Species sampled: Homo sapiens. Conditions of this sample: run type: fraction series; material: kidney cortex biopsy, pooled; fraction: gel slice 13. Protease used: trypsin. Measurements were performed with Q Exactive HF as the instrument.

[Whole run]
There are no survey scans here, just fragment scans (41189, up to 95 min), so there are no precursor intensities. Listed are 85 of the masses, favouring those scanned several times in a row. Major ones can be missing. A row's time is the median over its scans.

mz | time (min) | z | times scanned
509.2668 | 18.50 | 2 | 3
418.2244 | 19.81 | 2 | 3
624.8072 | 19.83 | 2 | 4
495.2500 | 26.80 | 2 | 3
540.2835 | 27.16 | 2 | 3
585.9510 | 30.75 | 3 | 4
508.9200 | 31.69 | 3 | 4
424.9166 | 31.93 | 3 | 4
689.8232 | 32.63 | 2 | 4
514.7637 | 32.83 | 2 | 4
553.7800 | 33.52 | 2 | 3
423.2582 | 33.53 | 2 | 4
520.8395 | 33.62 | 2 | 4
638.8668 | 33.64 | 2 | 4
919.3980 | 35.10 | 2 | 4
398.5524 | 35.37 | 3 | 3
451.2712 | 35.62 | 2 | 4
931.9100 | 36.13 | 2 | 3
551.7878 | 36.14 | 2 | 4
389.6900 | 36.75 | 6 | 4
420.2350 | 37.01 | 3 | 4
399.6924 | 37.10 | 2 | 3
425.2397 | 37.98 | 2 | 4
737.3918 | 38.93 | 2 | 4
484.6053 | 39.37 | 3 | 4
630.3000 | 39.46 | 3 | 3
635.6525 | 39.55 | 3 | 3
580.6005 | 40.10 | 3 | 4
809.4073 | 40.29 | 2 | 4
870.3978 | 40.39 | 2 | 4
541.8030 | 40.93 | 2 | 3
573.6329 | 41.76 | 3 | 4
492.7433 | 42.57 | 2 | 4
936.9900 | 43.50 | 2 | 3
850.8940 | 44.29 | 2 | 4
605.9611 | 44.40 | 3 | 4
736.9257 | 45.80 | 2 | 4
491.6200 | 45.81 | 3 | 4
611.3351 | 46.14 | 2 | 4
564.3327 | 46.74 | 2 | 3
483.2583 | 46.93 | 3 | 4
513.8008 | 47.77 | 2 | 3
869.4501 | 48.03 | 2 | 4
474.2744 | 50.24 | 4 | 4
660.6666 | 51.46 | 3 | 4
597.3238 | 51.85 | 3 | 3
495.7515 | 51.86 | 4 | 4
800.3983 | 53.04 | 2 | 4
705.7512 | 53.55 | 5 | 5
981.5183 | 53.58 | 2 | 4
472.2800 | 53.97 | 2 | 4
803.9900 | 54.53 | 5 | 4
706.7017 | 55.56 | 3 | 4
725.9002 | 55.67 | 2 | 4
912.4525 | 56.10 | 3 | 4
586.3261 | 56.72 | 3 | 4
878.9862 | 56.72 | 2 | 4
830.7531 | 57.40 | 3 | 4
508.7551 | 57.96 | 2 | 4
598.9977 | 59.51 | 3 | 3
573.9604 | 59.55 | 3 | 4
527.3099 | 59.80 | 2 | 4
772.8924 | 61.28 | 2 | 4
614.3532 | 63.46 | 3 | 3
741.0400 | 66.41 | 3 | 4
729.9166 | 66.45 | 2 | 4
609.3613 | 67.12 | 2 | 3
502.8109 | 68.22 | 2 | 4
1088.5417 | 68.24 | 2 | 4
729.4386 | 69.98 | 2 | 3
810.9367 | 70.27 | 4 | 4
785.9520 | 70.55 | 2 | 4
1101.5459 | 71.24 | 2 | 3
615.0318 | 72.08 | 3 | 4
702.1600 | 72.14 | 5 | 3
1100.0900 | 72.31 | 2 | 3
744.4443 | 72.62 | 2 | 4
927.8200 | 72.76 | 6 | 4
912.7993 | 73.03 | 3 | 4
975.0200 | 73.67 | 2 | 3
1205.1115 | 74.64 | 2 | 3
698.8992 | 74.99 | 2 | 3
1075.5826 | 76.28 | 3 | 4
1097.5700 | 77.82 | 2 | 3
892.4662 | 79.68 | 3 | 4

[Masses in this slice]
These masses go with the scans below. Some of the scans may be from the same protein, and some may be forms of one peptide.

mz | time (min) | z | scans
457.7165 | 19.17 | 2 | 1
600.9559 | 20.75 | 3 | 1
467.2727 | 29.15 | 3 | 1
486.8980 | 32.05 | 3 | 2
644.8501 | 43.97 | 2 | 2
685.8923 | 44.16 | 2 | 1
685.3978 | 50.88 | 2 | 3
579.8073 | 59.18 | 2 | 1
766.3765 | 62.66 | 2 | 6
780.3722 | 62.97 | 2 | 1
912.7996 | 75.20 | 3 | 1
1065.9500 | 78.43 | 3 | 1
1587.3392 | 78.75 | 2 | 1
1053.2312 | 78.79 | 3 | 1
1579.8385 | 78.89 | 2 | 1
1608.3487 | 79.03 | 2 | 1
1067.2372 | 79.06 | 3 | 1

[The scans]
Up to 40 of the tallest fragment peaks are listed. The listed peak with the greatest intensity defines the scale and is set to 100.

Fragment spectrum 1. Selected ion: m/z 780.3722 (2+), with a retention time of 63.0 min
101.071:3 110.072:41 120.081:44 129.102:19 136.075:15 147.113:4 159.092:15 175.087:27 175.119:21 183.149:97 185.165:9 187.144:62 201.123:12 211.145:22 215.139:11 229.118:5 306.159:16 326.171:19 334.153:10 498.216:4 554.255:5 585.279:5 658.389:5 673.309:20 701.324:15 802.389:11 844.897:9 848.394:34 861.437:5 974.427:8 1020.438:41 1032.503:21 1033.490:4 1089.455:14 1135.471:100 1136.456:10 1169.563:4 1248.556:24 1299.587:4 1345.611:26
Peak labels:
- 120.081: imm(F)
- 136.075: imm(Y)
- 175.119: y1+
- 183.149: int. IP-CO
- 187.144: a2+
- 201.123: int. ID-CO
- 211.145: int. IP
- 215.139: b2+
- 229.118: int. ID
- 326.171: int. PID
- 498.216: int. PIDGD
- 554.255: y4+
- 673.309: y11++
- 701.324: y5+
- 848.394: y6+
- 1020.438: y8+
- 1135.471: y9+
- 1248.556: y10+
- 1345.611: y11+
Rank 1: TIPIDGDFFS(+27.99)YTR
Estimated confidence: 70%
Other possibilities: TIPIDGDFFSYT(+27.99)R (prob. 20%)
The fragments leave the site open.
Protein: Aldehyde dehydrogenase, mitochondrial (ALDH2, P05091)

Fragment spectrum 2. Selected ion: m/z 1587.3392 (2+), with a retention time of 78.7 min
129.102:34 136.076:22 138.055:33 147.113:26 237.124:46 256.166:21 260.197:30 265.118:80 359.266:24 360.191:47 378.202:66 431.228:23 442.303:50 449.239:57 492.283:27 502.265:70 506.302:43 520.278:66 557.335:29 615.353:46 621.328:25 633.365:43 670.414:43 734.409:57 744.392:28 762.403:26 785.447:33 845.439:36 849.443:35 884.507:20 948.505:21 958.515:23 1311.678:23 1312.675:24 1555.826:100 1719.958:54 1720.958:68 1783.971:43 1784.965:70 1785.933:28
Peak labels:
- 129.102: y1-H2O+
- 136.076: imm(Y)
- 147.113: y1+
- 237.124: a2+
- 256.166: int. LAA
- 260.197: y2+
- 265.118: b2+
- 359.266: y3+
- 360.191: b3-H2O+
- 378.202: b3+
- 431.228: b4-H2O+
- 442.303: y4-CH4SO+
- 449.239: b4+
- 492.283: a5+
- 502.265: b5-H2O+
- 506.302: y4+
- 520.278: b5+
- 615.353: b6-H2O+
- 621.328: y5+
- 633.365: b6+
- 670.414: y6-CH4SO+
- 734.409: y6+
- 744.392: b14++
- 762.403: b7+
- 845.439: b8-H2O+
- 849.443: y7+
- 884.507: y8-CH4SO+
- 948.505: y8+
- 958.515: b9-H2O+
- 1311.678: y11+
- 1312.675: y11+ 13C
- 1719.958: y15-CH4SO+
- 1720.958: y15-CH4SO+ 13C
- 1783.971: y15+
- 1784.965: y15+ 13C
Rank 1: TYLAALETLDNGKPYVISYLVDLDM(+15.99)VLK
Estimated confidence: 99%
Other possibilities: n/a
Protein: Aldehyde dehydrogenase, mitochondrial (ALDH2, P05091)

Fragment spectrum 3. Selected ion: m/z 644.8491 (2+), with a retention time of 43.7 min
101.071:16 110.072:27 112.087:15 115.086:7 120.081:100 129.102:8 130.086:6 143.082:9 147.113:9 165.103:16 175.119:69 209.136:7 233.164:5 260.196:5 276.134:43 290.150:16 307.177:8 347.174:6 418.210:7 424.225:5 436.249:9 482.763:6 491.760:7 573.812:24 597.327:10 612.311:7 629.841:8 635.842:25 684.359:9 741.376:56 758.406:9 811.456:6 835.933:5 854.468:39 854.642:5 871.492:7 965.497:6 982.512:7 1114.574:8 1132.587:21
Peak labels:
- 101.071: imm(Q)
- 112.087: imm(R-NH3)
- 115.086: a2+
- 120.081: imm(F)
- 143.082: b2+
- 175.119: y1+
- 276.134: int. FQ
- 290.150: b3+
- 347.174: int. AFQ
- 418.210: b4+
- 436.249: y7++
- 491.760: y8-NH3++
- 573.812: y9++
- 597.327: y4-NH3+
- 635.842: precursor-H2O++
- 684.359: y5-NH3+
- 741.376: y6-NH3+
- 758.406: y6+
- 854.468: y7-NH3+
- 871.492: y7+
- 982.512: y8-NH3+
- 1114.574: b10+
Rank 1: AAFQLGSPWRR
Estimated confidence: 99%
Other possibilities: n/a
Protein: Aldehyde dehydrogenase, mitochondrial (ALDH2, P05091)

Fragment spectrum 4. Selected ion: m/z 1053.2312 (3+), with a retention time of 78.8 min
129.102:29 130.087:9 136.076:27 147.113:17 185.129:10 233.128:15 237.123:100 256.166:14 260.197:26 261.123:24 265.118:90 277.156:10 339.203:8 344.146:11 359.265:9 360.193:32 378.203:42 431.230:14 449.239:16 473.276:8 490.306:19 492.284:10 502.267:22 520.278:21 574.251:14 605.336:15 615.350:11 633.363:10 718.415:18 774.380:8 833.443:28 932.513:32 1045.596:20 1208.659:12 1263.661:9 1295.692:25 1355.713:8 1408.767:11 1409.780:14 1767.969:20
Compared with scan 2, the neutral mass is about 15.99 Da lighter. Recurring here: that scan's b2+, b3+, b4+, b5+, b6+, y1+, y2+ and y3+. Moved by the same mass: that scan's y4+ to 490.306, y5+ to 605.336, y6+ to 718.415, y7+ to 833.443, y8+ to 932.513.
Peak labels:
- 129.102: y1-H2O+
- 130.087: y1-NH3+
- 136.076: imm(Y)
- 147.113: y1+
- 185.129: int. LA
- 233.128: int. PY-CO
- 237.123: a2+
- 256.166: int. LAA
- 260.197: y2+
- 261.123: int. PY
- 265.118: b2+
- 277.156: int. YL
- 344.146: int. DLD
- 359.265: y3+
- 360.193: b3-H2O+
- 378.203: b3+
- 431.230: b4-H2O+
- 449.239: b4+
- 473.276: y4-NH3+
- 490.306: y4+
- 492.284: a5+
- 502.267: b5-H2O+
- 520.278: b5+
- 605.336: y5+
- 615.350: b6-H2O+
- 633.363: b6+
- 718.415: y6+
- 833.443: y7+
- 932.513: y8+
- 1045.596: y9+
- 1208.659: y10+
- 1295.692: y11+
- 1408.767: y12+
- 1409.780: y12+ 13C
- 1767.969: y15+
Rank 1: TYLAALETLDNGKPYVISYLVDLDMVLK
Estimated confidence: 99%
Other possibilities: n/a
Protein: Aldehyde dehydrogenase, mitochondrial (ALDH2, P05091)

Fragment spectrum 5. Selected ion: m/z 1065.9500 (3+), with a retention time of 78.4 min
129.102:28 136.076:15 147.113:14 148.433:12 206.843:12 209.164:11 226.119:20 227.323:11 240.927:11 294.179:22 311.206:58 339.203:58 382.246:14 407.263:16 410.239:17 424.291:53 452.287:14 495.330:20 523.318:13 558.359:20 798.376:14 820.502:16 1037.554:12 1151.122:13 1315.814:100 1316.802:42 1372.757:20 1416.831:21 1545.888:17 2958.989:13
Peak labels:
- 129.102: y1-H2O+
- 136.076: imm(Y)
- 147.113: y1+
- 226.119: int. GPA
- 311.206: a4+
- 339.203: b4+
- 424.291: a5+
- 452.287: b5+
- 495.330: a6+
- 523.318: b6+
- 558.359: y5+
- 820.502: y7+
- 1315.814: y12+
- 1416.831: y13+
Rank 1: LGPALATGNVVVMKVAEQTPLTALYVANLIK via the M+1 peak
Estimated confidence: 45%
Other possibilities: LGPALATGNVVVMKVAEQ(+0.98)TPLTALYVANLIK (prob. 25%); LGPALATGN(+0.98)VVVMKVAEQTPLTALYVANLIK (prob. 20%)
The 1 Da shift has two readings: isotope or deamidation.
Protein: Aldehyde dehydrogenase, mitochondrial (ALDH2, P05091)

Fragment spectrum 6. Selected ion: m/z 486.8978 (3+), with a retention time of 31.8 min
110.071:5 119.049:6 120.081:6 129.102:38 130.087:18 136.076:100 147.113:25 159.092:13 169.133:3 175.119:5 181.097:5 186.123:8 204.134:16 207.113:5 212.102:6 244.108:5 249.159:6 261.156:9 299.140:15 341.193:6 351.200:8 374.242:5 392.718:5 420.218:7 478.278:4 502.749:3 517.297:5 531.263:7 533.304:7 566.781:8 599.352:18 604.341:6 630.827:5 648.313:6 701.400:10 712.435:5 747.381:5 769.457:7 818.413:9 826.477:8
Peak labels:
- 110.071: imm(H)
- 129.102: y1-H2O+
- 130.087: y1-NH3+
- 136.076: imm(Y)
- 147.113: y1+
- 159.092: imm(W)
- 186.123: y2-H2O+
- 204.134: y2+
- 244.108: int. GW
- 299.140: a2+
- 341.193: y3+
- 502.749: y8++
- 531.263: y9++
- 566.781: y10++
- 648.313: y11++
- 747.381: y6+
- 818.413: y7+
Rank 1: YYAGWADKYHGK
Estimated confidence: 99%
Other possibilities: n/a
Protein: Aldehyde dehydrogenase, mitochondrial (ALDH2, P05091)

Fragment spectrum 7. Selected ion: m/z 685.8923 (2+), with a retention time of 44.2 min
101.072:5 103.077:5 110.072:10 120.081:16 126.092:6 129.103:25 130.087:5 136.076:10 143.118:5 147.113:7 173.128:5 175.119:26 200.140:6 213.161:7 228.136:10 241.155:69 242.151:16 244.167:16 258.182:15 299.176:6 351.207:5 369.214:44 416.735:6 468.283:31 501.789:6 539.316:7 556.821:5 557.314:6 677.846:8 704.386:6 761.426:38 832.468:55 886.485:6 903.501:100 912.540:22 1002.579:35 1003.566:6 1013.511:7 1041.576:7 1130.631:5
Peak labels:
- 101.072: imm(Q)
- 175.119: y1+
- 200.140: int. QV-CO
- 213.161: a2+
- 228.136: int. QV
- 241.155: b2+
- 242.151: int. IQ
- 351.207: b3-H2O+
- 369.214: b3+
- 416.735: y8++
- 468.283: b4+
- 501.789: y10++
- 539.316: b5+
- 761.426: y7+
- 832.468: y8+
- 903.501: y9+
- 1002.579: y10+
- 1130.631: y11+
Rank 1: (+27.99)-VIQVAAGSSNLKR
Estimated confidence: 85%
Other possibilities: n/a
Protein: Aldehyde dehydrogenase, mitochondrial (ALDH2, P05091)

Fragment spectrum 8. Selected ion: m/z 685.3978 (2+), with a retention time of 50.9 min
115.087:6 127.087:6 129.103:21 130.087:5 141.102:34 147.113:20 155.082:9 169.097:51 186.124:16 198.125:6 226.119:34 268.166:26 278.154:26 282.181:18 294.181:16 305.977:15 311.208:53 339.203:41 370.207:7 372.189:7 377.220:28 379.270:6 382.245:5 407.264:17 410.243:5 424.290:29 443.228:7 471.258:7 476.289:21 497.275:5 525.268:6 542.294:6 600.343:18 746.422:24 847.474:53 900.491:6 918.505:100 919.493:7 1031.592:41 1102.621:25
Peak labels:
- 127.087: int. GP-CO
- 129.103: y1-H2O+
- 130.087: y1-NH3+
- 141.102: int. PA-CO
- 147.113: y1+
- 155.082: int. GP
- 169.097: int. PA
- 226.119: int. GPA
- 268.166: b3+
- 278.154: y2+
- 282.181: int. PAL
- 311.208: a4+
- 339.203: b4+
- 370.207: int. GNVV
- 372.189: int. TGNV
- 377.220: y3+
- 476.289: y4+
- 600.343: y12++
- 746.422: y7+
- 847.474: y8+
- 900.491: y9-H2O+
- 918.505: y9+
- 1031.592: y10+
- 1102.621: y11+
Rank 1: LGPALATGNVVVMK
Estimated confidence: 99%
Other possibilities: n/a
Protein: Aldehyde dehydrogenase, mitochondrial (ALDH2, P05091)

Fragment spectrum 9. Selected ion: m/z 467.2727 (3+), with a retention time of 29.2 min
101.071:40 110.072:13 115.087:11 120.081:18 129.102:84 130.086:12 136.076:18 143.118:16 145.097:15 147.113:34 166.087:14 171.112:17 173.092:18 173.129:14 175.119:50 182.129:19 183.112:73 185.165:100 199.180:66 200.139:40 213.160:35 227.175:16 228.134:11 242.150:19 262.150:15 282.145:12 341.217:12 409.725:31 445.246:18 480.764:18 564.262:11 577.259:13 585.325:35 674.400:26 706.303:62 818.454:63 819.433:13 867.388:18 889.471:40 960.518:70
Peak labels:
- 101.071: imm(Q)
- 143.118: int. VA-CO
- 171.112: int. VA
- 175.119: y1+
- 185.165: a2+
- 200.139: int. QV-CO
- 213.160: b2+
- 228.134: int. QV
- 242.150: int. IQ
- 341.217: b3+
- 409.725: y7++
- 445.246: y8++
- 480.764: y9++
- 585.325: y11-H2O++
- 674.400: y5+
- 818.454: y7+
- 889.471: y8+
- 960.518: y9+
Rank 1: VIQVAAGSSNLK(+57.02)R
Estimated confidence: 70%
Other possibilities: n/a
Protein: Aldehyde dehydrogenase, mitochondrial (ALDH2, P05091), if the peptide is right

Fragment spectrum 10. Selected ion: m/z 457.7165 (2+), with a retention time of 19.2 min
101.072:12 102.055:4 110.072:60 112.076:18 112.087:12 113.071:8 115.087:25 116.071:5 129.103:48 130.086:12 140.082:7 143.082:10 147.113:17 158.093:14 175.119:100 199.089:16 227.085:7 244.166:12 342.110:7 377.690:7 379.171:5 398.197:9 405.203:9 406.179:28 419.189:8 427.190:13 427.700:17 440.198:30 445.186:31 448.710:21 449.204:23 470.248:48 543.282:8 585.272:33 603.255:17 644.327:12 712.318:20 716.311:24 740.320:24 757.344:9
Peak labels:
- 110.072: imm(H)
- 112.087: imm(R-NH3)
- 158.093: y1-NH3+
- 175.119: y1+
- 445.186: b3+
- 448.710: precursor-H2O++
- 449.204: precursor-NH3++
- 470.248: y4+
- 585.272: y5+
- 603.255: b5+
- 712.318: a6+
- 716.311: y6+
- 740.320: b6+
Rank 1: (+42.01)-RMDASHR
Estimated confidence: 80%
Other possibilities: n/a
Protein: Aldehyde dehydrogenase, mitochondrial (ALDH2, P05091), if the peptide is right

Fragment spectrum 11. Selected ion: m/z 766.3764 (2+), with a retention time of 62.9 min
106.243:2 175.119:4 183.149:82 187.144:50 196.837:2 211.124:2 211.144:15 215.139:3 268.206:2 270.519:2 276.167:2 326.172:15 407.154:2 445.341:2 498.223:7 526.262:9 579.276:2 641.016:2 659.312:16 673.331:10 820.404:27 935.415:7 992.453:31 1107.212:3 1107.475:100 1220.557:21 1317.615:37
Peak labels:
- 175.119: y1+
- 183.149: int. IP-CO
- 187.144: a2+
- 211.144: int. IP
- 215.139: b2+
- 276.167: y2+
- 326.172: int. PID
- 498.223: int. PIDGD
- 526.262: y4+
- 659.312: y11++
- 673.331: y5+
- 820.404: y6+
- 992.453: y8+
- 1107.475: y9+
- 1220.557: y10+
- 1317.615: y11+
Rank 1: TIPIDGDFFSYTR
Estimated confidence: 99%
Other possibilities: n/a
Protein: Aldehyde dehydrogenase, mitochondrial (ALDH2, P05091)

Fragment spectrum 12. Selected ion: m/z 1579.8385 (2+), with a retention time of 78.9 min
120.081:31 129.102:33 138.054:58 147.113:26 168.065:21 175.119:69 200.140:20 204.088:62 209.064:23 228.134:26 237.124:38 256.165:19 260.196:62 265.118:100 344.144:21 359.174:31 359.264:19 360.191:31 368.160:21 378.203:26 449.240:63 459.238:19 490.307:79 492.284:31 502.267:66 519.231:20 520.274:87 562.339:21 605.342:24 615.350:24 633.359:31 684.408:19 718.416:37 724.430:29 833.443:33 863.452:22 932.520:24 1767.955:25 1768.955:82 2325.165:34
Compared with scan 4, this peptide measures about 0.99 Da heavier. Shared peaks include scan 4's y2+, y3+, y4+, y5+, y6+, y7+, y8+ and y15+.
Peak labels:
- 129.102: y1-H2O+
- 147.113: y1+
- 237.124: a2+
- 256.165: int. LAA
- 260.196: y2+
- 265.118: b2+
- 344.144: int. LDN(+0.98)
- 359.264: y3+
- 360.191: b3-H2O+
- 378.203: b3+
- 449.240: b4+
- 490.307: y4+
- 492.284: a5+
- 502.267: b5-H2O+
- 520.274: b5+
- 605.342: y5+
- 615.350: b6-H2O+
- 633.359: b6+
- 718.416: y6+
- 833.443: y7+
- 863.452: b8+
- 932.520: y8+
- 1767.955: y15+
Rank 1: TYLAALETLDN(+0.98)GKPYVISYLVDLDMVLK
Estimated confidence: 55%
Other possibilities: TYLAALETLDNGKPYVISYLVDLDMVLK via the M+1 peak (prob. 35%)
The 1 Da shift has two readings: isotope or deamidation.
Protein: Aldehyde dehydrogenase, mitochondrial (ALDH2, P05091)

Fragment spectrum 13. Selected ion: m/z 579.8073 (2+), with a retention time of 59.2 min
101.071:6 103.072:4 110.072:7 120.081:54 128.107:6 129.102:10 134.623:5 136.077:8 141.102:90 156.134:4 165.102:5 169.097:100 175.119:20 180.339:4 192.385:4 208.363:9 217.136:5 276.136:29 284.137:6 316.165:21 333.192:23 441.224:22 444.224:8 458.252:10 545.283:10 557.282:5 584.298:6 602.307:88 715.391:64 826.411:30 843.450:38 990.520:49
Peak labels:
- 101.071: imm(Q)
- 120.081: imm(F)
- 141.102: a2+
- 169.097: b2+
- 175.119: y1+
- 276.136: int. FQ
- 284.137: int. PW
- 316.165: b3+
- 441.224: y3-NH3+
- 444.224: b4+
- 458.252: y3+
- 545.283: y4+
- 584.298: y5-H2O+
- 602.307: y5+
- 715.391: y6+
- 843.450: y7+
- 990.520: y8+
Rank 1: (+26.02)-AAFQLGSPWR
Estimated confidence: 85%
Other possibilities: n/a
Protein: Aldehyde dehydrogenase, mitochondrial (ALDH2, P05091)

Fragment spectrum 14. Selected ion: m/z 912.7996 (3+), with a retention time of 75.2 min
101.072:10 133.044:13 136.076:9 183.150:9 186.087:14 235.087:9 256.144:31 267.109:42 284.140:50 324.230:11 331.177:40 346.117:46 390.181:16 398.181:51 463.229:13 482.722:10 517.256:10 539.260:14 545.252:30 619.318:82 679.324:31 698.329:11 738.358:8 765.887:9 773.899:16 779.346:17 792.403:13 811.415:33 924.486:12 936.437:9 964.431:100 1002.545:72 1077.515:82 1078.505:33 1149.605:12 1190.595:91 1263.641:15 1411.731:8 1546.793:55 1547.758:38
Peak labels:
- 101.072: imm(Q)
- 133.044: imm(C(cam))
- 186.087: int. GQ
- 256.144: int. PW-CO
- 267.109: b2+
- 284.140: int. PW
- 324.230: int. IIP
- 346.117: int. C(+57.02)GQ
- 390.181: b7++
- 398.181: int. PWN
- 463.229: b4+
- 482.722: b9++
- 539.260: b10++
- 545.252: int. PWNF
- 619.318: b6+
- 679.324: y5+
- 773.899: y12++
- 779.346: b7+
- 792.403: y6+
- 936.437: a9+
- 964.431: b9+
- 1002.545: y8+
- 1077.515: b10+
- 1149.605: y9+
- 1190.595: b11+
- 1263.641: y10+
- 1546.793: y12+
Rank 1: HEPVGVC(+57.02)GQIIPWNFPLLM(+15.99)QAWK
Estimated confidence: 99%
Other possibilities: n/a
Protein: Aldehyde dehydrogenase, mitochondrial (ALDH2, P05091)

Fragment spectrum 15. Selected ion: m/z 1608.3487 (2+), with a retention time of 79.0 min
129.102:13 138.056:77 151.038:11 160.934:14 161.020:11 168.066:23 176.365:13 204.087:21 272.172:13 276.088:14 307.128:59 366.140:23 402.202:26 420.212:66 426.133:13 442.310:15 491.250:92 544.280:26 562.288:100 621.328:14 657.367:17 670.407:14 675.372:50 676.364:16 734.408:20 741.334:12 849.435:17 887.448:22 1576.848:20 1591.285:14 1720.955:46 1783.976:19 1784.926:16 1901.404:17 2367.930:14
Peak labels:
- 129.102: y1-H2O+
- 307.128: b2+
- 402.202: b3-H2O+
- 420.212: b3+
- 491.250: b4+
- 544.280: b5-H2O+
- 562.288: b5+
- 621.328: y5+
- 657.367: b6-H2O+
- 675.372: b6+
- 734.408: y6+
- 849.435: y7+
- 887.448: b8-H2O+
Rank 1: (+42.01)-TYLAALETLDNGKPYVISYLVDLDM(+15.99)VLK
Estimated confidence: 40%
Other possibilities: n/a
Protein: Aldehyde dehydrogenase, mitochondrial (ALDH2, P05091), if the peptide is right

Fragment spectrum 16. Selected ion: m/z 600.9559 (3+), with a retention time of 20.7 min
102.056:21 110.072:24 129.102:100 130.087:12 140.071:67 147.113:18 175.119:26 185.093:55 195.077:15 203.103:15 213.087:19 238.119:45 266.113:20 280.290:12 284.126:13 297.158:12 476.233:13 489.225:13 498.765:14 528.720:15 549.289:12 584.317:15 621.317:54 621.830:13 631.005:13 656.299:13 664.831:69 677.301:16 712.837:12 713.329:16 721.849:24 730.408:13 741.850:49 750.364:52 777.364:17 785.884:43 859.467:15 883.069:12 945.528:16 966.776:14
Peak labels:
- 102.056: a1+
- 110.072: imm(H)
- 129.102: y1-H2O+
- 130.087: y1-NH3+
- 147.113: y1+
- 203.103: a2+
- 213.087: b2-H2O+
- 284.126: b3-H2O+
- 498.765: y8++
- 549.289: y9++
- 621.317: y11++
- 664.831: y12++
- 721.849: y13++
- 741.850: y14-NH3++
- 750.364: y14++
- 777.364: y15-NH3++
- 785.884: y15++
- 859.467: y7+
Rank 1: ETAGNSGSTHEGREQLK
Estimated confidence: 99%
Other possibilities: n/a
Protein: Spermatogenesis-defective protein 39 homolog (VIPAS39, Q9H9C1)

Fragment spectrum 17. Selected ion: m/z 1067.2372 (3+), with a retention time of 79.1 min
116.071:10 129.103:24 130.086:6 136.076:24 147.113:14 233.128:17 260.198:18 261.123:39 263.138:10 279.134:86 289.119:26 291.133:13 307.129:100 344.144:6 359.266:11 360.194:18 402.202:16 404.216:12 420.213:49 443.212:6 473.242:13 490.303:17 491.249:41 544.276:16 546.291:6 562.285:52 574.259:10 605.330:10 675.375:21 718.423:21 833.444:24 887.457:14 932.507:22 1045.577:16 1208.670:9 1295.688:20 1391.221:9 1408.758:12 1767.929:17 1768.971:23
Against scan 4, this peptide measures about 42.02 Da heavier. Recurring here: scan 4's y5+, y6+, y7+, y8+, y9+, y10+, y11+ and y12+. Moved by the same mass: scan 4's b2+ to 307.129, b3+ to 420.213, b4+ to 491.249, b5+ to 562.285, b6+ to 675.375.
Peak labels:
- 116.071: a1+
- 129.103: y1-H2O+
- 130.086: y1-NH3+
- 136.076: imm(Y)
- 147.113: y1+
- 233.128: int. PY-CO
- 260.198: y2+
- 261.123: int. PY
- 263.138: int. YV
- 279.134: a2+
- 289.119: b2-H2O+
- 307.129: b2+
- 344.144: int. DLD
- 359.266: y3+
- 360.194: int. PYV
- 402.202: b3-H2O+
- 420.213: b3+
- 443.212: int. VDLD
- 473.242: b4-H2O+
- 490.303: y4+
- 491.249: b4+
- 544.276: b5-H2O+
- 562.285: b5+
- 605.330: y5+
- 675.375: b6+
- 718.423: y6+
- 833.444: y7+
- 887.457: b8-H2O+
- 932.507: y8+
- 1045.577: y9+
- 1208.670: y10+
- 1295.688: y11+
- 1408.758: y12+
- 1767.929: y15+
Rank 1: (+42.01)-TYLAALETLDNGKPYVISYLVDLDMVLK
Estimated confidence: 90%
Other possibilities: n/a
Protein: Aldehyde dehydrogenase, mitochondrial (ALDH2, P05091)

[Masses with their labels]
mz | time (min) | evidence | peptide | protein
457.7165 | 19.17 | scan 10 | (+42.01)-RMDASHR (uncertain) | ALDH2, if the peptide is right
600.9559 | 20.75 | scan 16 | ETAGNSGSTHEGREQLK | VIPAS39
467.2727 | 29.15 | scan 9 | VIQVAAGSSNLK(+57.02)R (uncertain) | ALDH2, if the peptide is right
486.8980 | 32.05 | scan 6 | YYAGWADKYHGK | ALDH2
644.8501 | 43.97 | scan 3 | AAFQLGSPWRR | ALDH2
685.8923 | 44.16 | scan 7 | (+27.99)-VIQVAAGSSNLKR | ALDH2
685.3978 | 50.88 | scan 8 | LGPALATGNVVVMK | ALDH2
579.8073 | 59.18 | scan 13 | (+26.02)-AAFQLGSPWR | ALDH2
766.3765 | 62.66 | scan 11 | TIPIDGDFFSYTR | ALDH2
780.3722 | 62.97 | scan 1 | TIPIDGDFFS(+27.99)YTR (site uncertain) | ALDH2
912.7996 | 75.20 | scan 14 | HEPVGVC(+57.02)GQIIPWNFPLLM(+15.99)QAWK | ALDH2
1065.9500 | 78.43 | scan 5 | LGPALATGNVVVMKVAEQTPLTALYVANLIK via the M+1 peak (uncertain) | ALDH2
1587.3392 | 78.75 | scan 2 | TYLAALETLDNGKPYVISYLVDLDM(+15.99)VLK | ALDH2
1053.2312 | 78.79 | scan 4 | TYLAALETLDNGKPYVISYLVDLDMVLK | ALDH2
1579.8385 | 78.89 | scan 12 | TYLAALETLDN(+0.98)GKPYVISYLVDLDMVLK (uncertain) | ALDH2
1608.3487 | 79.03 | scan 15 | (+42.01)-TYLAALETLDNGKPYVISYLVDLDM(+15.99)VLK (only a guess) | ALDH2, if the peptide is right
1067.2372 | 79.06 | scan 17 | (+42.01)-TYLAALETLDNGKPYVISYLVDLDMVLK | ALDH2

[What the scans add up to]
- Scans 1, 2, 3, 4, 5, 6, 7, 8, 11, 12, 13, 14 and 17: 9 peptides of Aldehyde dehydrogenase, mitochondrial (ALDH2, P05091). These scans cover residues 85-95, 117-144, 148-226 and 269-281 of its 517 residues. Scans 9, 10 and 15 may belong here too.